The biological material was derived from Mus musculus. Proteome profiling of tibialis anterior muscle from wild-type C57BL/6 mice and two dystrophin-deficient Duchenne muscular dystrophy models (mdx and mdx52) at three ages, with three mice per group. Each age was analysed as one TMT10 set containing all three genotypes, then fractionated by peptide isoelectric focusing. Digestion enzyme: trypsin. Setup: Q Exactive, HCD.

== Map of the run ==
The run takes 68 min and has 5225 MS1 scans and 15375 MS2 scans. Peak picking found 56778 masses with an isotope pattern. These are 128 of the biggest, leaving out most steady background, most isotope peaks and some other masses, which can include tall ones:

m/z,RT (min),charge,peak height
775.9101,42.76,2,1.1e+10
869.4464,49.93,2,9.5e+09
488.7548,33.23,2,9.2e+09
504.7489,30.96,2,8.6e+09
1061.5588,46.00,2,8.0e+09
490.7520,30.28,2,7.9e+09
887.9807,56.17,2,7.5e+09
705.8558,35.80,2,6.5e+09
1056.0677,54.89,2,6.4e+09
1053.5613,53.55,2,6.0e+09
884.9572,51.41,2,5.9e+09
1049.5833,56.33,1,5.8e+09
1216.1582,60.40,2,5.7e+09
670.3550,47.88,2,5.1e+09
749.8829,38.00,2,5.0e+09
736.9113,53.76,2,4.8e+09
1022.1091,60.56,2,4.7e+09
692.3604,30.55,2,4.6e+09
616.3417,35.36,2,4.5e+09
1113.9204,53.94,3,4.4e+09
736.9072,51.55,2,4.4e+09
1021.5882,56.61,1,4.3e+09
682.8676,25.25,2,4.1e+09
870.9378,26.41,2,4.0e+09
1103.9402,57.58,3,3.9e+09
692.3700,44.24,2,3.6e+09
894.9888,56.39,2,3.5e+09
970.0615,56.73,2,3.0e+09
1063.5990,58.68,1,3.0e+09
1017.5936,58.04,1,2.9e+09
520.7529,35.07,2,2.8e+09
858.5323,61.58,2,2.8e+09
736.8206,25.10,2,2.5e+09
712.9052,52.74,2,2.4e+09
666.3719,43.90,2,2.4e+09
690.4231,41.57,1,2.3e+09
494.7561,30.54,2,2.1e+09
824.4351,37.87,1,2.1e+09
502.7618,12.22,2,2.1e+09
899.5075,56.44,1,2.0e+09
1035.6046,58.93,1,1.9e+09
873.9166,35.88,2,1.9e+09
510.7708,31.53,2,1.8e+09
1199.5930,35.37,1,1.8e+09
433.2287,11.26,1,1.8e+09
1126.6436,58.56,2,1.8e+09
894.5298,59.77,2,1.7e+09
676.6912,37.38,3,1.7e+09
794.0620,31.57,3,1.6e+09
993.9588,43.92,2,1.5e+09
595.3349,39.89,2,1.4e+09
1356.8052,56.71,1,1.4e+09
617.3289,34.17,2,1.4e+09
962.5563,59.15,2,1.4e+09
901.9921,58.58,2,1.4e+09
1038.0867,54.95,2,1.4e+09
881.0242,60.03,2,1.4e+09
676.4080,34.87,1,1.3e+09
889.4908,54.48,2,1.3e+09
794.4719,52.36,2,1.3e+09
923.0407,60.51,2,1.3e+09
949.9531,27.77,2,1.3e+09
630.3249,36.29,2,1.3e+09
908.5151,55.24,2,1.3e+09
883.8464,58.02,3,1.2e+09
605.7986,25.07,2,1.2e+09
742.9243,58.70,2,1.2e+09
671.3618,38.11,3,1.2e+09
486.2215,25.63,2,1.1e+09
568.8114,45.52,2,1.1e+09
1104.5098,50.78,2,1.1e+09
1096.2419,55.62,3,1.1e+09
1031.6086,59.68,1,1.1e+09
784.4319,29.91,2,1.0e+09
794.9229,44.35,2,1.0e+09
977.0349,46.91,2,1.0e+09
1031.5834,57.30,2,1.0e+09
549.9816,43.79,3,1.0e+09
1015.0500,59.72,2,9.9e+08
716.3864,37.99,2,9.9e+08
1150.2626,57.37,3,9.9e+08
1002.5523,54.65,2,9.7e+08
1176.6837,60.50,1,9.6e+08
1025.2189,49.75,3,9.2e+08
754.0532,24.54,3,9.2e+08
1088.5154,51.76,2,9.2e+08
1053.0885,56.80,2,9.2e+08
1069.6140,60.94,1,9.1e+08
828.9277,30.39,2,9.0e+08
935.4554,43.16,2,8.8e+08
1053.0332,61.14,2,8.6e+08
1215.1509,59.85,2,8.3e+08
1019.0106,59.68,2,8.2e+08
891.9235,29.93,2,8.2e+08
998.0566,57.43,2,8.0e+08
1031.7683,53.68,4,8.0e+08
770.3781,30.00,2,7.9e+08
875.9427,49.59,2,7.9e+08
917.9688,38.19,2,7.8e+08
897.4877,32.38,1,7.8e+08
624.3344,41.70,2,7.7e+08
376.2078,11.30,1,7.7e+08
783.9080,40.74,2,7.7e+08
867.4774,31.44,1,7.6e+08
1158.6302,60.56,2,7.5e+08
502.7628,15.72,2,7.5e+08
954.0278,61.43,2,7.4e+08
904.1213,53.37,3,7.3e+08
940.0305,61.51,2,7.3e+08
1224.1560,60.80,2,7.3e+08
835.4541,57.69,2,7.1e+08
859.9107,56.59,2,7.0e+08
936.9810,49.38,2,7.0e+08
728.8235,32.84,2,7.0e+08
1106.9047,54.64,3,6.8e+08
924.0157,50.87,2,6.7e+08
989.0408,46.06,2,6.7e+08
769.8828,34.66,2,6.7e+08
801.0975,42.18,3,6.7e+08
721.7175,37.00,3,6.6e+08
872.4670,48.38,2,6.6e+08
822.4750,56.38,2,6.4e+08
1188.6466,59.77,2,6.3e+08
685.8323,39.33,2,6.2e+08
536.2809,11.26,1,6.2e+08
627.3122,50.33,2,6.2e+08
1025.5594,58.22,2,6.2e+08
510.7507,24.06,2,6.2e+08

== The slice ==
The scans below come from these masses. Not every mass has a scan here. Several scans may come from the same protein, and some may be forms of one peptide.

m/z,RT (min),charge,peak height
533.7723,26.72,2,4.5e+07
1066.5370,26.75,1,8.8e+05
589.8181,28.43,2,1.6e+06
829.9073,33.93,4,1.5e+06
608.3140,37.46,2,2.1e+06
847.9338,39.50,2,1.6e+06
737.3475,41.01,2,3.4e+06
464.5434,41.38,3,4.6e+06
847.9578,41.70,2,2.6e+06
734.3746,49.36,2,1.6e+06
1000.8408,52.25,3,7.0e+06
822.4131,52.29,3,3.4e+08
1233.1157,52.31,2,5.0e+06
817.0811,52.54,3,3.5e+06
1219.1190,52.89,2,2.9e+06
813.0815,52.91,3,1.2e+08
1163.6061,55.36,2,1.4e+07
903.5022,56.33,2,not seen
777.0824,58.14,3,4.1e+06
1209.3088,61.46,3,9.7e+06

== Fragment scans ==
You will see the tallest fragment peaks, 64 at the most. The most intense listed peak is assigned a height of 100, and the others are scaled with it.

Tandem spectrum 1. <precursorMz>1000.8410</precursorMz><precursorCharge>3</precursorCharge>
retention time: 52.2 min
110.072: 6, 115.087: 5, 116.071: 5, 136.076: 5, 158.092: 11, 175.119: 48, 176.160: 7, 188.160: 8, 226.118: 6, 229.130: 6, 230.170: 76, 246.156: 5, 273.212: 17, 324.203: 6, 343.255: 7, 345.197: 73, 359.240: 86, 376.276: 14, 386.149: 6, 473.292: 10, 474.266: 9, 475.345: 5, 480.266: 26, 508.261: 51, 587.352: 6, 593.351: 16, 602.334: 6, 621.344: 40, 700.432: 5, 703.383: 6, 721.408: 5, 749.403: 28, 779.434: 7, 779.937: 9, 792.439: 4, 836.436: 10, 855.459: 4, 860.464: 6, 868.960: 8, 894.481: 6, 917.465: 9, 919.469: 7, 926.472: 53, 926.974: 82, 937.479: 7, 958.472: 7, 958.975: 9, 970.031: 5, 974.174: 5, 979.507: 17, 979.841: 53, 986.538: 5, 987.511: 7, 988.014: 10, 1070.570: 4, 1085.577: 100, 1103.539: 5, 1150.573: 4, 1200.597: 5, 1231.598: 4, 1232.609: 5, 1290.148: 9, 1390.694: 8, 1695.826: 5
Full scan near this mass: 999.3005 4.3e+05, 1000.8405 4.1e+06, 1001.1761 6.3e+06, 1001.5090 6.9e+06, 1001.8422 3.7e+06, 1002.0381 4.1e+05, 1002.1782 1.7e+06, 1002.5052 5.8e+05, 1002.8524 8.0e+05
Marked peaks: 175.119 (y1+) | 246.156 (y2+) | 359.240 (y3+) | 474.266 (y4+) | 587.352 (y5+) | 700.432 (y6+) | 860.464 (y7+) | 1085.577 (y9+) | 1200.597 (y10+) | 779.434 (y11++) | 894.481 (y13++) | 345.197 (b1+) | 508.261 (b2+) | 621.344 (b3+) | 749.403 (b4+) | 836.436 (b5+) | 937.479 (b6+) | 958.472 (b12++) | 158.092 (y1-NH3+) | 229.130 (y2-NH3+) | 919.469 (b6-H2O+) | 480.266 (a2+) | 593.351 (a3+) | 721.408 (a4+) | 979.507 (precursor-CH4SO+++) | 226.118 (internal PQ) | 386.149 (internal PQC[+57.0215]) | 473.292 (internal K[+229.1629]D) | 602.334 (internal EK[+229.1629]D) | 703.383 (internal TEK[+229.1629]D) | 136.076 (immonium Y) | 230.170 (whole tag) | 779.937 (y11++ M+1) | 958.975 (b12++ M+1) | 979.841 (precursor-CH4SO+++ M+1)
Peptide call: [+229.1629]-DYIQSTM[+15.9949]ETEK[+229.1629]DPQC[+57.0215]LLDLAR (99%)
Source protein: EKC/KEOPS complex subunit Tp53rkb (Tp53rkb, Q99PW4)

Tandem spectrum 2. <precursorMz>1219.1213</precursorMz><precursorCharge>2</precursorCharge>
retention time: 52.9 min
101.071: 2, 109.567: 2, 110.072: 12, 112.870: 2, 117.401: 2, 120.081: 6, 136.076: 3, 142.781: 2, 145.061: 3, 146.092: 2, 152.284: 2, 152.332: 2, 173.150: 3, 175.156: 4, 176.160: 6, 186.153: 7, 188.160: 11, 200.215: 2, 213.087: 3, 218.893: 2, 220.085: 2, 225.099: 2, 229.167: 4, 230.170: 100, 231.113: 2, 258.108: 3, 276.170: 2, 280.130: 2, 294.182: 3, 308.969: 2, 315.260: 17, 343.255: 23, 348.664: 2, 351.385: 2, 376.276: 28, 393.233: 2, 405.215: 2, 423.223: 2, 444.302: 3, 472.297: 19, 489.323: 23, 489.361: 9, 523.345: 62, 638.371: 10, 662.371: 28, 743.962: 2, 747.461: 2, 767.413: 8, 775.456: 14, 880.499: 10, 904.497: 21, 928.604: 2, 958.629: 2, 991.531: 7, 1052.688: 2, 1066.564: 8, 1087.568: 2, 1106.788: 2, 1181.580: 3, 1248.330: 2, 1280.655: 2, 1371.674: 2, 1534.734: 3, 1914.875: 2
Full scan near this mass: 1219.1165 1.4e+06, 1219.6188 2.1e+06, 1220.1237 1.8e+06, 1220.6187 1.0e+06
Marked peaks: 376.276 (y1+) | 523.345 (y2+) | 638.371 (y3+) | 767.413 (y4+) | 880.499 (y5+) | 1066.564 (y7+) | 1181.580 (y8+) | 343.255 (b1+) | 472.297 (b2+) | 662.371 (b3+) | 775.456 (b4+) | 904.497 (b5+) | 991.531 (b6+) | 1371.674 (b9+) | 315.260 (a1+) | 444.302 (a2+) | 747.461 (a4+) | 225.099 (internal SH) | 101.071 (immonium Q) | 110.072 (immonium H) | 120.081 (immonium F) | 230.170 (whole tag)
Peptide call: [+229.1629]-IEW[+3.9949]LESHQDADIEDFK[+229.1629] (90%)
Source protein: Endoplasmic reticulum chaperone BiP (Hspa5, P20029)

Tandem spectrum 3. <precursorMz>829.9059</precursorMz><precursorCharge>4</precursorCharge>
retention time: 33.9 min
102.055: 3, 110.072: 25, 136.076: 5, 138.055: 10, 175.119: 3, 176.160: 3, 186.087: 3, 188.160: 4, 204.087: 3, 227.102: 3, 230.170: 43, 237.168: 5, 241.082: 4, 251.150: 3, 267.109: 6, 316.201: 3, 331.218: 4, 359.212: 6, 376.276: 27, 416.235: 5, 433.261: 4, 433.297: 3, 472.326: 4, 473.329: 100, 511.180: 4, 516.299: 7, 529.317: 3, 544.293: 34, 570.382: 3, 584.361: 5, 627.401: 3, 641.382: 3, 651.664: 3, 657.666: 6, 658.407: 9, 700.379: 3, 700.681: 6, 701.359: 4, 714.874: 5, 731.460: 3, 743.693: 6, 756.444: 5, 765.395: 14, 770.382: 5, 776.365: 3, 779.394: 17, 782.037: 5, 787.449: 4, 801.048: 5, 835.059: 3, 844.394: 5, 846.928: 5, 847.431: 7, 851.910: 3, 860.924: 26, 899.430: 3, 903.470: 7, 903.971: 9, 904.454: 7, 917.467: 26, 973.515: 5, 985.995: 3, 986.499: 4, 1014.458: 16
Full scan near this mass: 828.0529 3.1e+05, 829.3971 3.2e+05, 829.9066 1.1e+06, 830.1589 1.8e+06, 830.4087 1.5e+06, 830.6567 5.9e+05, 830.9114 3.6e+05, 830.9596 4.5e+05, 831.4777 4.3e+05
Marked peaks: 376.276 (y1+) | 473.329 (y2+) | 237.168 (y2++) | 658.407 (y4+) | 787.449 (y5+) | 973.515 (y7+) | 359.212 (b1+) | 416.235 (b2+) | 544.293 (b3+) | 770.382 (b5+) | 899.430 (b6+) | 1014.458 (b7+) | 714.874 (b9++) | 779.394 (b10++) | 860.924 (b11++) | 917.467 (b12++) | 985.995 (b13++) | 657.666 (b13+++) | 700.681 (b14+++) | 743.693 (b15+++) | 782.037 (b16+++) | 801.048 (b17+++) | 584.361 (y3-NH3+) | 641.382 (y4-NH3+) | 331.218 (a1+) | 516.299 (a3+) | 186.087 (internal GQ) | 227.102 (internal PE) | 251.150 (internal LH) | 267.109 (internal HE) | 511.180 (internal HEED) | 102.055 (immonium E) | 110.072 (immonium H) | 136.076 (immonium Y) | 230.170 (whole tag) | 986.499 (b13++ M+1)
Peptide call: [+229.1629]-EGQPEEDGK[+229.1629]EYLHEEDGEEGQPK[+229.1629] (99%)
Source protein: High mobility group nucleosome-binding domain-containing protein 5 (Hmgn5, Q9JL35)

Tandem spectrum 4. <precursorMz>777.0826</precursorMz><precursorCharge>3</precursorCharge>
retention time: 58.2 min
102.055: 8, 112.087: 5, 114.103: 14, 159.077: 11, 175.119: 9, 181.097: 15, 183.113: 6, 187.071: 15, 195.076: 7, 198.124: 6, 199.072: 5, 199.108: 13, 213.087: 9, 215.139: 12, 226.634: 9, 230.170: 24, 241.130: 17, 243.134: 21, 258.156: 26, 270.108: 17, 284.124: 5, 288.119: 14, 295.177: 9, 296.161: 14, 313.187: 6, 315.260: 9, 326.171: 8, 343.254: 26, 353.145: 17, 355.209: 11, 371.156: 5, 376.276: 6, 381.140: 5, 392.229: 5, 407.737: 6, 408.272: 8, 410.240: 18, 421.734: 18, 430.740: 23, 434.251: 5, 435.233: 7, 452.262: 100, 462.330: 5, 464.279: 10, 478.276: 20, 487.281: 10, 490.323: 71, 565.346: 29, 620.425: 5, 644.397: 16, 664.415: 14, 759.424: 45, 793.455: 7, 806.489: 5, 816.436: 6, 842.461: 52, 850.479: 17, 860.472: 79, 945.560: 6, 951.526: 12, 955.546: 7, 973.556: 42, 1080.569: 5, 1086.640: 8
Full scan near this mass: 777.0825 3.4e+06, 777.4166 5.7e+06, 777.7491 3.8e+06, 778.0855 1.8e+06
Marked peaks: 343.254 (b1+) | 490.323 (b2+) | 644.397 (b4+) | 759.424 (b5+) | 860.472 (b6+) | 973.556 (b7+) | 1086.640 (b8+) | 842.461 (b6-H2O+) | 955.546 (b7-H2O+) | 315.260 (a1+) | 462.330 (a2+) | 945.560 (a7+) | 270.108 (internal PGD) | 288.119 (internal ETG) | 371.156 (internal PGDT) | 102.055 (immonium E) | 112.087 (immonium R-NH3) | 230.170 (whole tag)
Peptide call: [+229.1629]-IFPGDTILETGEVIPPMRD (90%)
Source protein: NADH dehydrogenase [ubiquinone] 1 beta subcomplex subunit 6 (Ndufb6, Q3UIU2)

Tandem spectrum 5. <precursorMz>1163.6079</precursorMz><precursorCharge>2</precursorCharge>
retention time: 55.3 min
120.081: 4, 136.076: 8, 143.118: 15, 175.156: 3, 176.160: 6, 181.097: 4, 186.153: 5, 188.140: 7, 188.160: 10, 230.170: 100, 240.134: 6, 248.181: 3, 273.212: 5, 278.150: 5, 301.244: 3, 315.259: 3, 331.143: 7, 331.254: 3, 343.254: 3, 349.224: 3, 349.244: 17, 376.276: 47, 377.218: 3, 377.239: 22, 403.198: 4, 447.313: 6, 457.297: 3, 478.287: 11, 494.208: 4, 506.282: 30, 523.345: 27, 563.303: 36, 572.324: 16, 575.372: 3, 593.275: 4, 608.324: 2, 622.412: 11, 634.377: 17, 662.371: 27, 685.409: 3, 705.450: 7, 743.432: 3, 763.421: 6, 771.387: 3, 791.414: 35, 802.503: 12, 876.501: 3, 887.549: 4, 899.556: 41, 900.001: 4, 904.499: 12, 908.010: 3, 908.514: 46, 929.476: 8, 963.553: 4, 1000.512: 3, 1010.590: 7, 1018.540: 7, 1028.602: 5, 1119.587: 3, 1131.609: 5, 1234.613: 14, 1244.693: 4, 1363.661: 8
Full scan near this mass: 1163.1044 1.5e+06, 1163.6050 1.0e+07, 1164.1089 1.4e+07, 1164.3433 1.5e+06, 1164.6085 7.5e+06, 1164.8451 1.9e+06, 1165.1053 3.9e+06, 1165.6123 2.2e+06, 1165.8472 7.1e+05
Marked peaks: 376.276 (y1+) | 523.345 (y2+) | 622.412 (y3+) | 963.553 (y6+) | 377.239 (b1+) | 506.282 (b2+) | 563.303 (b3+) | 662.371 (b4+) | 791.414 (b5+) | 904.499 (b6+) | 1018.540 (b7+) | 1119.587 (b8+) | 1234.613 (b9+) | 1363.661 (b10+) | 705.450 (y4-CH4SO+) | 802.503 (y5-CH4SO+) | 899.556 (y6-CH4SO+) | 1028.602 (y7-CH4SO+) | 349.244 (a1+) | 478.287 (a2+) | 634.377 (a4+) | 763.421 (a5+) | 876.501 (a6+) | 1131.609 (precursor-CH4SO++) | 120.081 (immonium F) | 230.170 (whole tag)
Peptide call: [+229.1629]-FEGVELNTDEPPM[+15.9949]VFK[+229.1629] (99%)
Source protein: Ubiquitin carboxyl-terminal hydrolase 14 (Usp14, Q9JMA1)

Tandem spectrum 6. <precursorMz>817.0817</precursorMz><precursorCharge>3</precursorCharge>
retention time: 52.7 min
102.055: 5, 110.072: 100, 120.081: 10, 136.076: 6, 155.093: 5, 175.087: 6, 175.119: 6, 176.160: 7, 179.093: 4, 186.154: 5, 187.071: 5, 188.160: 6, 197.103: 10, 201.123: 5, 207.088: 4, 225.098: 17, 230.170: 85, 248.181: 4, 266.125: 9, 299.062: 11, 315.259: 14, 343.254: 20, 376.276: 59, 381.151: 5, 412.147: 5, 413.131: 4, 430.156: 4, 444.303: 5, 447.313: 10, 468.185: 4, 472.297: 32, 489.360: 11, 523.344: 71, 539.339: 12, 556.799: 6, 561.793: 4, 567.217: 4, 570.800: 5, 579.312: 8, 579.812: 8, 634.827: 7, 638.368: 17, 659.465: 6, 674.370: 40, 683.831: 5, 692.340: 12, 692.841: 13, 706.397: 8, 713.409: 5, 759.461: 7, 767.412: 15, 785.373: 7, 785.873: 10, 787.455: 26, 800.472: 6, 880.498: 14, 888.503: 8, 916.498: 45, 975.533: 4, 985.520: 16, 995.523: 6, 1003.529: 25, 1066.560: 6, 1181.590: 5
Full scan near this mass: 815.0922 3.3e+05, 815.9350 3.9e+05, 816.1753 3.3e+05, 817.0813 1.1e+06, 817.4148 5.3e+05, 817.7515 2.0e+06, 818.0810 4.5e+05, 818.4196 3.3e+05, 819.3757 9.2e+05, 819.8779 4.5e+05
Relative to scan 2, this peptide measures about 12.00 Da heavier. Shared peaks include scan 2's b2+, y1+, y2+, y3+, y4+, y5+, y7+ and y8+. Moved by the same mass: scan 2's b3+ to 674.370, b4+ to 787.455, b5+ to 916.498, b6+ to 1003.529.
Marked peaks: 376.276 (y1+) | 523.344 (y2+) | 638.368 (y3+) | 767.412 (y4+) | 880.498 (y5+) | 995.523 (y6+) | 1066.560 (y7+) | 1181.590 (y8+) | 343.254 (b1+) | 472.297 (b2+) | 674.370 (b3+) | 787.455 (b4+) | 916.498 (b5+) | 1003.529 (b6+) | 570.800 (b7++) | 634.827 (b8++) | 692.340 (b9++) | 785.373 (b11++) | 985.520 (b6-H2O+) | 561.793 (b7-H2O++) | 683.831 (b9-NH3++) | 315.259 (a1+) | 444.303 (a2+) | 759.461 (a4+) | 888.503 (a5+) | 975.533 (a6+) | 187.071 (internal DA) | 197.103 (internal SH-CO) | 207.088 (internal SH-H2O) | 225.098 (internal SH) | 266.125 (internal HQ) | 381.151 (internal HQD) | 430.156 (internal QDAD) | 468.185 (internal SHQD) | 102.055 (immonium E) | 110.072 (immonium H) | 120.081 (immonium F) | 230.170 (whole tag) | 692.841 (b9++ M+1) | 785.873 (b11++ M+1)
Peptide call: [+229.1629]-IEW[+15.9949]LESHQDADIEDFK[+229.1629] (90%)
Source protein: Endoplasmic reticulum chaperone BiP (Hspa5, P20029)

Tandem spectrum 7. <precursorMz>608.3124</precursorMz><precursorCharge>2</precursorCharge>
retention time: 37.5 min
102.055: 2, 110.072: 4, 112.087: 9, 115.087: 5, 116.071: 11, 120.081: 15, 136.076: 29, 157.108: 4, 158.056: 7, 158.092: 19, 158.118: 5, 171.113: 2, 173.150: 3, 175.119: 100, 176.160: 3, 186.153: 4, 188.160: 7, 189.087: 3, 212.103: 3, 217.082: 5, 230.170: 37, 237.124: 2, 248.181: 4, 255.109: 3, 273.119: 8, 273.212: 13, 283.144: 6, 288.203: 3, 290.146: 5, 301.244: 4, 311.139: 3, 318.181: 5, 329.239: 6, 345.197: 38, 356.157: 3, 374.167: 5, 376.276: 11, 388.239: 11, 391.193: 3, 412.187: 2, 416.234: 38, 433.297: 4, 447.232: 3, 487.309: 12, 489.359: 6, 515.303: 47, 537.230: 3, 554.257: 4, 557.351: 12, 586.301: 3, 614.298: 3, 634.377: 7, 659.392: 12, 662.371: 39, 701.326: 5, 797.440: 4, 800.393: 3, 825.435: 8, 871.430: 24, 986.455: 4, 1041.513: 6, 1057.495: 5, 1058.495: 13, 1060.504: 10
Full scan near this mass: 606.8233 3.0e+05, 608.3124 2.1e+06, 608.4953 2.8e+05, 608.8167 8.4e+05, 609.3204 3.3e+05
Marked peaks: 175.119 (y1+) | 290.146 (y2+) | 391.193 (y3+) | 554.257 (y4+) | 701.326 (y5+) | 800.393 (y6+) | 871.430 (y7+) | 345.197 (b1+) | 416.234 (b2+) | 515.303 (b3+) | 662.371 (b4+) | 825.435 (b5+) | 1041.513 (b7+) | 157.108 (y1-H2O+) | 158.092 (y1-NH3+) | 273.119 (y2-NH3+) | 374.167 (y3-NH3+) | 537.230 (y4-NH3+) | 388.239 (a2+) | 487.309 (a3+) | 634.377 (a4+) | 797.440 (a5+) | 171.113 (internal AV) | 189.087 (internal TD-CO) | 217.082 (internal TD) | 283.144 (internal FY-CO) | 311.139 (internal FY) | 318.181 (internal AVF) | 412.187 (internal FYT) | 112.087 (immonium R-NH3) | 120.081 (immonium F) | 136.076 (immonium Y) | 230.170 (whole tag)
Peptide call: [+229.1629]-DAVFYTDR (99%)
Source protein: Vacuolar protein sorting 13D (Vps13d, B1ART2)

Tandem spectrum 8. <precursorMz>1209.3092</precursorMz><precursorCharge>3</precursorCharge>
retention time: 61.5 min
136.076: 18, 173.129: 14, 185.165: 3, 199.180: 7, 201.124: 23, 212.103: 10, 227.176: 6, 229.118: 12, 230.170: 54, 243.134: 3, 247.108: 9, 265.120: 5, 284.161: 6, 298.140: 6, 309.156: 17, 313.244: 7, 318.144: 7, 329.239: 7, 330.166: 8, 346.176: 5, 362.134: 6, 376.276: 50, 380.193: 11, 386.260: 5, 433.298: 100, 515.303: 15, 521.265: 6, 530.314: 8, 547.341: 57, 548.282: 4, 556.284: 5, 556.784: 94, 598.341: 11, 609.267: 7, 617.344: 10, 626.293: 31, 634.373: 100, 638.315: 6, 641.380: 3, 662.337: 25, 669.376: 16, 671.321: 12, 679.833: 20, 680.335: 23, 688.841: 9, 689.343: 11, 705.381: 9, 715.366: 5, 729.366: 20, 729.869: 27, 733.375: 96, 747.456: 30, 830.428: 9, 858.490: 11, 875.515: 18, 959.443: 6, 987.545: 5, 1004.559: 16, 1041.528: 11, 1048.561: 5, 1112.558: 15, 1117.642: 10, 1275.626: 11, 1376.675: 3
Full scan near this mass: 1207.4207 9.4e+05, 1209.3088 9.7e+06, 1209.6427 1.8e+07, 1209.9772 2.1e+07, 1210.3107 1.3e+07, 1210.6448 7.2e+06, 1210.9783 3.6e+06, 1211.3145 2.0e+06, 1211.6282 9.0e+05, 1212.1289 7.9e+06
Marked peaks: 376.276 (y1+) | 433.298 (y2+) | 547.341 (y3+) | 634.373 (y4+) | 747.456 (y5+) | 875.515 (y6+) | 1004.559 (y7+) | 1117.642 (y8+) | 329.239 (b1+) | 386.260 (b2+) | 515.303 (b3+) | 662.337 (b4+) | 733.375 (b5+) | 830.428 (b6+) | 1041.528 (b8+) | 1112.558 (b9+) | 1275.626 (b10+) | 1376.675 (b11+) | 530.314 (y3-NH3+) | 617.344 (y4-NH3+) | 858.490 (y6-NH3+) | 598.341 (b4-CH4SO+) | 669.376 (b5-CH4SO+) | 715.366 (b5-H2O+) | 1048.561 (b9-CH4SO+) | 705.381 (a5+) | 173.129 (internal TV-CO) | 199.180 (internal II-CO) | 201.124 (internal TV) | 212.103 (internal PN) | 227.176 (internal II) | 229.118 (internal DL) | 243.134 (internal IE) | 247.108 (internal YT-H2O) | 265.120 (internal YT) | 309.156 (internal PPN) | 330.166 (internal TDL) | 380.193 (internal APPN) | 136.076 (immonium Y) | 230.170 (whole tag)
Peptide call: [+229.1629]-VGEM[+15.9949]APPNAYTVTDLVEYSIIIEQLSNGK[+229.1629] (99%)
Source protein: Dolichyl-diphosphooligosaccharide--protein glycosyltransferase 48 kDa subunit (Ddost, O54734)

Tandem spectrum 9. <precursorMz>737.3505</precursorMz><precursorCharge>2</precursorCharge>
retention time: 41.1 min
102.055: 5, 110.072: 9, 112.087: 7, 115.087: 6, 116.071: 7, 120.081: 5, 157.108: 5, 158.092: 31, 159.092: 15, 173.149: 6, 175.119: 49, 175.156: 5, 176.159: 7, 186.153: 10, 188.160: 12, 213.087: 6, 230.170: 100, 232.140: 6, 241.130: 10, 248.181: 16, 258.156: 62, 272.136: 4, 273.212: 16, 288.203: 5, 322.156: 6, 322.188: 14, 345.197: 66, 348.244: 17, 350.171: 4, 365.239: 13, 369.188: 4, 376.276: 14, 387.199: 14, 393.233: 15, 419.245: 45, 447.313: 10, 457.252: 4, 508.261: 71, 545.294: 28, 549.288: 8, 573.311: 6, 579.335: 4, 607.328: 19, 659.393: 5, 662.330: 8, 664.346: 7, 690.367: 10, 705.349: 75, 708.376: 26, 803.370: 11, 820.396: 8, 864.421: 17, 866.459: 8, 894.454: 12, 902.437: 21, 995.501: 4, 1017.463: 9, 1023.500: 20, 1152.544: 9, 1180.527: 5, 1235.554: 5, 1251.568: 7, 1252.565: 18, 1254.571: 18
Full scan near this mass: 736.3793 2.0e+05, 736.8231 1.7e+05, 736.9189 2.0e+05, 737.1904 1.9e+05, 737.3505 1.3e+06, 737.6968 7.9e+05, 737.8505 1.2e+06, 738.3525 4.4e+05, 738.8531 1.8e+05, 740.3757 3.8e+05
Marked peaks: 175.119 (y1+) | 322.156 (y2+) | 393.233 (b1+) | 508.261 (b2+) | 607.328 (b3+) | 708.376 (b4+) | 894.454 (b5+) | 1023.500 (b6+) | 1152.544 (b7+) | 157.108 (y1-H2O+) | 158.092 (y1-NH3+) | 258.156 (y2-CH4SO+) | 387.199 (y3-CH4SO+) | 803.370 (y6-CH4SO+) | 902.437 (y7-CH4SO+) | 1017.463 (y8-CH4SO+) | 690.367 (b4-H2O+) | 365.239 (a1+) | 579.335 (a3+) | 866.459 (a5+) | 995.501 (a6+) | 705.349 (precursor-CH4SO++) | 102.055 (immonium E) | 112.087 (immonium R-NH3) | 159.092 (immonium W) | 230.170 (whole tag)
Peptide call: [+229.1629]-YDVTWEEM[+15.9949]R (99%)
Source protein: ER membrane protein complex subunit 2 (Emc2, Q9CRD2)

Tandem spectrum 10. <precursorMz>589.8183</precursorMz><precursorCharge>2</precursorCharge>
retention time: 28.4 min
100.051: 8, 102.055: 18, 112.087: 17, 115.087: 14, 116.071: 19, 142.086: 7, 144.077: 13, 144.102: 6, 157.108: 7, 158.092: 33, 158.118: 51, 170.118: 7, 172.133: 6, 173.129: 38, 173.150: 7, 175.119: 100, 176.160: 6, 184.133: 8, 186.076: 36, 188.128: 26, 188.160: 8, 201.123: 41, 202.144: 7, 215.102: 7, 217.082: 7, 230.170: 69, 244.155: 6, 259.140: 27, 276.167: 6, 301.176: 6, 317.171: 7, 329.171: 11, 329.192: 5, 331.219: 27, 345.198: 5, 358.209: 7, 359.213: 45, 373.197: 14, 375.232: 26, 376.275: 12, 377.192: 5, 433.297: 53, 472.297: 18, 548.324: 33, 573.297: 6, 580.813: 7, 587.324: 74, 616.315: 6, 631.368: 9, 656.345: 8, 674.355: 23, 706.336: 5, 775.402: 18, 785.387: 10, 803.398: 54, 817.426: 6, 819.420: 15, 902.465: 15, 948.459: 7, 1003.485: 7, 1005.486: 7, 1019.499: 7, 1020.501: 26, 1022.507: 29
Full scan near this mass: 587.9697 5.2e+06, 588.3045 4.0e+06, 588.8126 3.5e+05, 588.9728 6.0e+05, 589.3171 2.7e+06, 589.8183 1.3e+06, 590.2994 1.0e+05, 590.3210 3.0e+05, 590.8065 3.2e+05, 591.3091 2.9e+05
Marked peaks: 175.119 (y1+) | 276.167 (y2+) | 375.232 (y3+) | 706.336 (y6+) | 819.420 (y7+) | 359.213 (b1+) | 472.297 (b2+) | 587.324 (b3+) | 674.355 (b4+) | 803.398 (b5+) | 902.465 (b6+) | 157.108 (y1-H2O+) | 158.092 (y1-NH3+) | 259.140 (y2-NH3+) | 358.209 (y3-NH3+) | 573.297 (y5-H2O+) | 656.345 (b4-H2O+) | 785.387 (b5-H2O+) | 331.219 (a1+) | 775.402 (a5+) | 173.129 (internal VT-CO) | 201.123 (internal VT) | 217.082 (internal SE) | 102.055 (immonium E) | 112.087 (immonium R-NH3) | 230.170 (whole tag)
Peptide call: [+229.1629]-ELDSEVTR via the M+1 peak (99%)
Source protein: Periplakin (Ppl, Q9R269)

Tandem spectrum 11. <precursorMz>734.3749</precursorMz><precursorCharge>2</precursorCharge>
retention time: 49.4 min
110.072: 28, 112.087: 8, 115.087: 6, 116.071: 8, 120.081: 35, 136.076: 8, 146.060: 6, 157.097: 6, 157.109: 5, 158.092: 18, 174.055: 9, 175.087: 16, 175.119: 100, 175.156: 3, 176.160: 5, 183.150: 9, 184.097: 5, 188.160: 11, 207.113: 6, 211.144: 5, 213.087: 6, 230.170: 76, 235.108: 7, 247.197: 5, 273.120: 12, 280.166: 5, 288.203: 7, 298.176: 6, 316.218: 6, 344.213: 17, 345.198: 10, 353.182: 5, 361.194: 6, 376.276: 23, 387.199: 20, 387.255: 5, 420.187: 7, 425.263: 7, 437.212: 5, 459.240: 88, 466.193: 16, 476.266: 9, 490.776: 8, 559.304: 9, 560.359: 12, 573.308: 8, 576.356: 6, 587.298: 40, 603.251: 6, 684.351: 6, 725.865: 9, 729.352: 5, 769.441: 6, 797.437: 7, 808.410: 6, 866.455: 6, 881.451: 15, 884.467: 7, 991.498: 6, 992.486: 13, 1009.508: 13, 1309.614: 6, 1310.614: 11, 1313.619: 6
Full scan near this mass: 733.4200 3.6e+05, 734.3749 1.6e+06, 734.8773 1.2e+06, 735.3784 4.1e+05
Marked peaks: 175.119 (y1+) | 437.212 (y3+) | 881.451 (y7+) | 1009.508 (y8+) | 344.213 (b1+) | 459.240 (b2+) | 587.298 (b3+) | 684.351 (b4+) | 797.437 (b5+) | 884.467 (b6+) | 157.109 (y1-H2O+) | 158.092 (y1-NH3+) | 273.120 (y2-NH3+) | 420.187 (y3-NH3+) | 991.498 (y8-H2O+) | 992.486 (y8-NH3+) | 866.455 (b6-H2O+) | 316.218 (a1+) | 559.304 (a3+) | 769.441 (a5+) | 725.865 (precursor-NH3++) | 183.150 (internal PI-CO) | 207.113 (internal SF-CO) | 211.144 (internal PI) | 235.108 (internal SF) | 280.166 (internal PIS-H2O) | 298.176 (internal PIS) | 112.087 (immonium R-NH3) | 120.081 (immonium F) | 230.170 (whole tag)
Peptide call: [+229.1629]-NDQPISFFDR (99%)
Source protein: Myomesin-3 (Myom3, A2ABU4)

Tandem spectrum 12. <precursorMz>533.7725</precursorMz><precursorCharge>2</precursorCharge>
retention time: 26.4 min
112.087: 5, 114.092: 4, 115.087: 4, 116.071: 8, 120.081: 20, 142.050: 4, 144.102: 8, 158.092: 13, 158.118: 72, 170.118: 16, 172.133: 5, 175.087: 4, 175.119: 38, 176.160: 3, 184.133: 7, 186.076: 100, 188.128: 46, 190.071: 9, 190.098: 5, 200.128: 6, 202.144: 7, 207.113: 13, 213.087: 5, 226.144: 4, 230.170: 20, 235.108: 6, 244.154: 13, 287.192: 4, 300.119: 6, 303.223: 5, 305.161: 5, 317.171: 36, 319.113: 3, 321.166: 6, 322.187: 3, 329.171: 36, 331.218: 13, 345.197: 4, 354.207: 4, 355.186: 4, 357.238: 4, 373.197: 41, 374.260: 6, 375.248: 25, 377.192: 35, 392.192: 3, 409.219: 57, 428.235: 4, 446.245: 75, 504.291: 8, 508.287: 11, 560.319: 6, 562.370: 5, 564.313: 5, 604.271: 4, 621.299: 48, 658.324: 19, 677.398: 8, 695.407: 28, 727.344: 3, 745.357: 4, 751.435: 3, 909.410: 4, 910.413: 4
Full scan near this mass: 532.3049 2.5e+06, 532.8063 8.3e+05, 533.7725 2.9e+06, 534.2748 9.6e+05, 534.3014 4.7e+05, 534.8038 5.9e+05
Marked peaks: 175.119 (y1+) | 322.187 (y2+) | 409.219 (y3+) | 621.299 (y5+) | 331.218 (b1+) | 446.245 (b2+) | 658.324 (b4+) | 745.357 (b5+) | 158.092 (y1-NH3+) | 305.161 (y2-NH3+) | 392.192 (y3-NH3+) | 604.271 (y5-NH3+) | 428.235 (b2-H2O+) | 727.344 (b5-H2O+) | 303.223 (a1+) | 300.119 (internal PDS) | 112.087 (immonium R-NH3) | 120.081 (immonium F) | 230.170 (whole tag)
Peptide call: [+229.1629]-TDPDSFR (99%)
Source protein: Leiomodin-3 (Lmod3, E9QA62)

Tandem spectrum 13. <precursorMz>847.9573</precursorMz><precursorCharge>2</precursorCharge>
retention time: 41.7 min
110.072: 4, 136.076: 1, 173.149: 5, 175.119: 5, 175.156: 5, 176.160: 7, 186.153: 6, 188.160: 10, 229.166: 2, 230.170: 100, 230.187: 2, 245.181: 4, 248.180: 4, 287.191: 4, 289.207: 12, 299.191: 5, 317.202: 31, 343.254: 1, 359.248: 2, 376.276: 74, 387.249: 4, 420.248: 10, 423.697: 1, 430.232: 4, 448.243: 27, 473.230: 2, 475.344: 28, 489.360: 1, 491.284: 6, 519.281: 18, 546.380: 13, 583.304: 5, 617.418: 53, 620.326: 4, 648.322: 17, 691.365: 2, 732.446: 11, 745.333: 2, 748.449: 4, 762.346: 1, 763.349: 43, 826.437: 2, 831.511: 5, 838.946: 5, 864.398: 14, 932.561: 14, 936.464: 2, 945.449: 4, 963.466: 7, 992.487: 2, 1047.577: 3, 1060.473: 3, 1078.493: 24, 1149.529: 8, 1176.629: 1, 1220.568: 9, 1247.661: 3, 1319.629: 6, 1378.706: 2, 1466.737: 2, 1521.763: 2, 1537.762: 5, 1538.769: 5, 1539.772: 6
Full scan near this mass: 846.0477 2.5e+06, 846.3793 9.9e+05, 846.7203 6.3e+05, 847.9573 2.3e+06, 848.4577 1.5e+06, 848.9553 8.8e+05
Marked peaks: 376.276 (y1+) | 475.344 (y2+) | 546.380 (y3+) | 617.418 (y4+) | 732.446 (y5+) | 831.511 (y6+) | 932.561 (y7+) | 1176.629 (y9+) | 1247.661 (y10+) | 1378.706 (y11+) | 317.202 (b1+) | 448.243 (b2+) | 519.281 (b3+) | 648.322 (b4+) | 763.349 (b5+) | 864.398 (b6+) | 963.466 (b7+) | 1078.493 (b8+) | 1149.529 (b9+) | 1220.568 (b10+) | 1319.629 (b11+) | 359.248 (y1-NH3+) | 430.232 (b2-H2O+) | 745.333 (b5-H2O+) | 945.449 (b7-H2O+) | 1060.473 (b8-H2O+) | 289.207 (a1+) | 420.248 (a2+) | 491.284 (a3+) | 620.326 (a4+) | 838.946 (precursor-H2O++) | 230.170 (whole tag)
Peptide call: [+229.1629]-SMAEDTVDAAVK[+229.1629] (99%)
Source protein: Glycerol-3-phosphate dehydrogenase, mitochondrial (Gpd2, Q64521)

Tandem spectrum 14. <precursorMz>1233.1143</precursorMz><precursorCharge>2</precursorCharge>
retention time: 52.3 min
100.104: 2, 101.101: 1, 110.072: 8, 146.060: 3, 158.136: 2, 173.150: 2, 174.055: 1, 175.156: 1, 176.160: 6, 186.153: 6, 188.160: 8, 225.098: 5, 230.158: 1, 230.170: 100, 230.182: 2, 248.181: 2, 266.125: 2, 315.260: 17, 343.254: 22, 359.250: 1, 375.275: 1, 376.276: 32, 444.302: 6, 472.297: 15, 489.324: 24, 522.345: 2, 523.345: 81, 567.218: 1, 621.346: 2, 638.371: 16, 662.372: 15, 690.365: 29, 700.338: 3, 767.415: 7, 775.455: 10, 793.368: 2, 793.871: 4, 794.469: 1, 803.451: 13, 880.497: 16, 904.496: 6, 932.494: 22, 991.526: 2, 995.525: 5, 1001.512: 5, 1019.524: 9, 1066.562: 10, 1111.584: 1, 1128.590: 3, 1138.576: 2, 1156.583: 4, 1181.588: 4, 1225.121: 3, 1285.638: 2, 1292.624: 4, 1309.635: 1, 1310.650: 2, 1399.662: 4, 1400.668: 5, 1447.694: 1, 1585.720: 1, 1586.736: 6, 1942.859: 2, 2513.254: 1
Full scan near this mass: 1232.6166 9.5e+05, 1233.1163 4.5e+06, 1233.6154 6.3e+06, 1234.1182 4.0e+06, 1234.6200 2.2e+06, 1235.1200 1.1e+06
Relative to scan 6, this peptide measures about 15.99 Da heavier. The peaks in common include scan 6's y1+, y2+, y3+, y4+, y5+, y6+, y7+ and y8+. Moved by the same mass, divided by the ion's charge: that scan's b3+ to 690.365, b4+ to 803.451, b5+ to 932.494, b6+ to 1019.524, b9++ to 700.338.
Marked peaks: 376.276 (y1+) | 523.345 (y2+) | 638.371 (y3+) | 767.415 (y4+) | 880.497 (y5+) | 995.525 (y6+) | 1066.562 (y7+) | 1181.588 (y8+) | 1309.635 (y9+) | 343.254 (b1+) | 472.297 (b2+) | 690.365 (b3+) | 803.451 (b4+) | 932.494 (b5+) | 1019.524 (b6+) | 1156.583 (b7+) | 1399.662 (b9+) | 700.338 (b9++) | 1585.720 (b11+) | 793.368 (b11++) | 359.250 (y1-NH3+) | 621.346 (y3-NH3+) | 1292.624 (y9-NH3+) | 1001.512 (b6-H2O+) | 1138.576 (b7-H2O+) | 315.260 (a1+) | 444.302 (a2+) | 662.372 (a3+) | 775.455 (a4+) | 904.496 (a5+) | 991.526 (a6+) | 1128.590 (a7+) | 225.098 (internal SH) | 266.125 (internal HQ) | 110.072 (immonium H) | 230.170 (whole tag) | 1310.650 (y9+ M+1) | 1400.668 (b9+ M+1)
Peptide call: [+229.1629]-IEW[+31.9898]LESHQDADIEDFK[+229.1629] (90%)
Source protein: Endoplasmic reticulum chaperone BiP (Hspa5, P20029)

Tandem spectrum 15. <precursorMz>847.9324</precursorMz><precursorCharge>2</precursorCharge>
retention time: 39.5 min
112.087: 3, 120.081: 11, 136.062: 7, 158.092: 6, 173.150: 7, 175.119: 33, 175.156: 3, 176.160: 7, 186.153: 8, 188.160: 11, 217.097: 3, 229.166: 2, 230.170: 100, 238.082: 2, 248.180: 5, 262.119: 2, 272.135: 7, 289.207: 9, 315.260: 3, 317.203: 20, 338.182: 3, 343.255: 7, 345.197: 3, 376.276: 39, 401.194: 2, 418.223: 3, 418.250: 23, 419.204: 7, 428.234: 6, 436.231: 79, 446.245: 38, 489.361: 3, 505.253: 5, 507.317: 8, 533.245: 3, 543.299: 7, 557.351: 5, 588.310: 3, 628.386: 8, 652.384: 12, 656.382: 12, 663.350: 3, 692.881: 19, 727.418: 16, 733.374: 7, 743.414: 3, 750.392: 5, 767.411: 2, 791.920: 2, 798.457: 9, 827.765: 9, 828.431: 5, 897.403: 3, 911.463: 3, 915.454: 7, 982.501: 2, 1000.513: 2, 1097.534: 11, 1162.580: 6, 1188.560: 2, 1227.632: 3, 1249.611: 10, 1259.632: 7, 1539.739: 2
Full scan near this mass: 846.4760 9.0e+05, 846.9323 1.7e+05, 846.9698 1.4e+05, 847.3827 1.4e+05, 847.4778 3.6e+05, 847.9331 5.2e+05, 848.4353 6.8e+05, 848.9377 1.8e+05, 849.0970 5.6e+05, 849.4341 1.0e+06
Marked peaks: 175.119 (y1+) | 436.231 (y3+) | 897.403 (y8+) | 1249.611 (y12+) | 317.203 (b1+) | 446.245 (b2+) | 543.299 (b3+) | 656.382 (b4+) | 727.418 (b5+) | 798.457 (b6+) | 1259.632 (b11+) | 158.092 (y1-NH3+) | 272.135 (y2-NH3+) | 418.223 (y3-H2O+) | 419.204 (y3-NH3+) | 533.245 (y4-H2O+) | 428.234 (b2-H2O+) | 289.207 (a1+) | 418.250 (a2+) | 628.386 (a4+) | 262.119 (internal FN) | 112.087 (immonium R-NH3) | 120.081 (immonium F) | 230.170 (whole tag)
Peptide call: [+229.1629]-SEPLAATSTGDFNR (99%)
Source protein: Thrombospondin-4 (Thbs4, Q9Z1T2)

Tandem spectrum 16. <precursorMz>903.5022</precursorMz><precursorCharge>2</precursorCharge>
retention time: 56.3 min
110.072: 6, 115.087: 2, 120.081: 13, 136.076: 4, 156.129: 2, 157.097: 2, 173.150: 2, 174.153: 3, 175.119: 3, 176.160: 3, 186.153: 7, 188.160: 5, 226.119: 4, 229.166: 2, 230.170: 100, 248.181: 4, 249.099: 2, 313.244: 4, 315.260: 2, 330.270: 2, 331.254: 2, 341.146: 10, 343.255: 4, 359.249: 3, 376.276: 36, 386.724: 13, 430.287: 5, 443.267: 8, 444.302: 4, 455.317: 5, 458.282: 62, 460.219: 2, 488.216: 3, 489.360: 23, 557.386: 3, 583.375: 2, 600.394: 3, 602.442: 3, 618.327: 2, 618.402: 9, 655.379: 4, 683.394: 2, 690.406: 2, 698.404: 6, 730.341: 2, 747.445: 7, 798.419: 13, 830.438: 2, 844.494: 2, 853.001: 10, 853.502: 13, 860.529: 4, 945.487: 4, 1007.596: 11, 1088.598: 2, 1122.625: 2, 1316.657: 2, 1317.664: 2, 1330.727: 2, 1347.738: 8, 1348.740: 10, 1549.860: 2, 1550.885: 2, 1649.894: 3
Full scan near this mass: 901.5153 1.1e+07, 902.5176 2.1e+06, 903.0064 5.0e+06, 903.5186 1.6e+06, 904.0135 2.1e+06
Marked peaks: 376.276 (y1+) | 489.360 (y2+) | 618.402 (y3+) | 747.445 (y4+) | 860.529 (y5+) | 1007.596 (y6+) | 1122.625 (y7+) | 1347.738 (y9+) | 458.282 (b1+) | 683.394 (b3+) | 798.419 (b4+) | 945.487 (b5+) | 1316.657 (b8+) | 359.249 (y1-NH3+) | 600.394 (y3-H2O+) | 430.287 (a1+) | 226.119 (internal PQ) | 341.146 (internal PQD) | 488.216 (internal PQDF) | 730.341 (internal PQDFLE) | 120.081 (immonium F) | 230.170 (whole tag) | 1317.664 (b8+ M+1) | 1348.740 (y9+ M+1)
Peptide call: [+229.1629]-K[+100.0160]PQDFLEELK[+229.1629] via the M+1 peak (90%)
Source protein: Thrombospondin-4 (Thbs4, Q9Z1T2)

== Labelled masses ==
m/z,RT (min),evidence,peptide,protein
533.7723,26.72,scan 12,[+229.1629]-TDPDSFR,Lmod3
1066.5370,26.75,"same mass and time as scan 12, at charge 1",[+229.1629]-TDPDSFR,Lmod3
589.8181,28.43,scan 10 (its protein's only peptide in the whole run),[+229.1629]-ELDSEVTR via the M+1 peak,Ppl (rests on one peptide)
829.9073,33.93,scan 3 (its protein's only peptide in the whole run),[+229.1629]-EGQPEEDGK[+229.1629]EYLHEEDGEEGQPK[+229.1629],Hmgn5 (rests on one peptide)
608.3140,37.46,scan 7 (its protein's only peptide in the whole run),[+229.1629]-DAVFYTDR,Vps13d (rests on one peptide)
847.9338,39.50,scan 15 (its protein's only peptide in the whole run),[+229.1629]-SEPLAATSTGDFNR,Thbs4 (rests on one peptide)
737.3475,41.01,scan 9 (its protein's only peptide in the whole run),[+229.1629]-YDVTWEEM[+15.9949]R,Emc2 (rests on one peptide)
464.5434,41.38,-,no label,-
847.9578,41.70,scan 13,[+229.1629]-SMAEDTVDAAVK[+229.1629],Gpd2
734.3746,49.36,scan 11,[+229.1629]-NDQPISFFDR,Myom3
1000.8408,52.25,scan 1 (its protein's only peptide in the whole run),[+229.1629]-DYIQSTM[+15.9949]ETEK[+229.1629]DPQC[+57.0215]LLDLAR,Tp53rkb (rests on one peptide)
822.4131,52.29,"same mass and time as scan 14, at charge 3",[+229.1629]-IEW[+31.9898]LESHQDADIEDFK[+229.1629],Hspa5
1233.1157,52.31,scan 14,[+229.1629]-IEW[+31.9898]LESHQDADIEDFK[+229.1629],Hspa5
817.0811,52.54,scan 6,[+229.1629]-IEW[+15.9949]LESHQDADIEDFK[+229.1629],Hspa5
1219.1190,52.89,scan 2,[+229.1629]-IEW[+3.9949]LESHQDADIEDFK[+229.1629],Hspa5
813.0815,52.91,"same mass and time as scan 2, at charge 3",[+229.1629]-IEW[+3.9949]LESHQDADIEDFK[+229.1629],Hspa5
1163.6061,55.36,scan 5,[+229.1629]-FEGVELNTDEPPM[+15.9949]VFK[+229.1629],Usp14
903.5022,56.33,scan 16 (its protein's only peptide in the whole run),[+229.1629]-K[+100.0160]PQDFLEELK[+229.1629] via the M+1 peak,Thbs4 (rests on one peptide)
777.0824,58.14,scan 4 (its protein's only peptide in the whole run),[+229.1629]-IFPGDTILETGEVIPPMRD,Ndufb6 (rests on one peptide)
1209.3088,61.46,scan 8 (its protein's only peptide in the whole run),[+229.1629]-VGEM[+15.9949]APPNAYTVTDLVEYSIIIEQLSNGK[+229.1629],Ddost (rests on one peptide)

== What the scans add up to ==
- Scans 15 and 16: 2 peptides of Thrombospondin-4 (Thbs4, Q9Z1T2). These scans cover residues 180-189 and 210-223 of its 963 residues.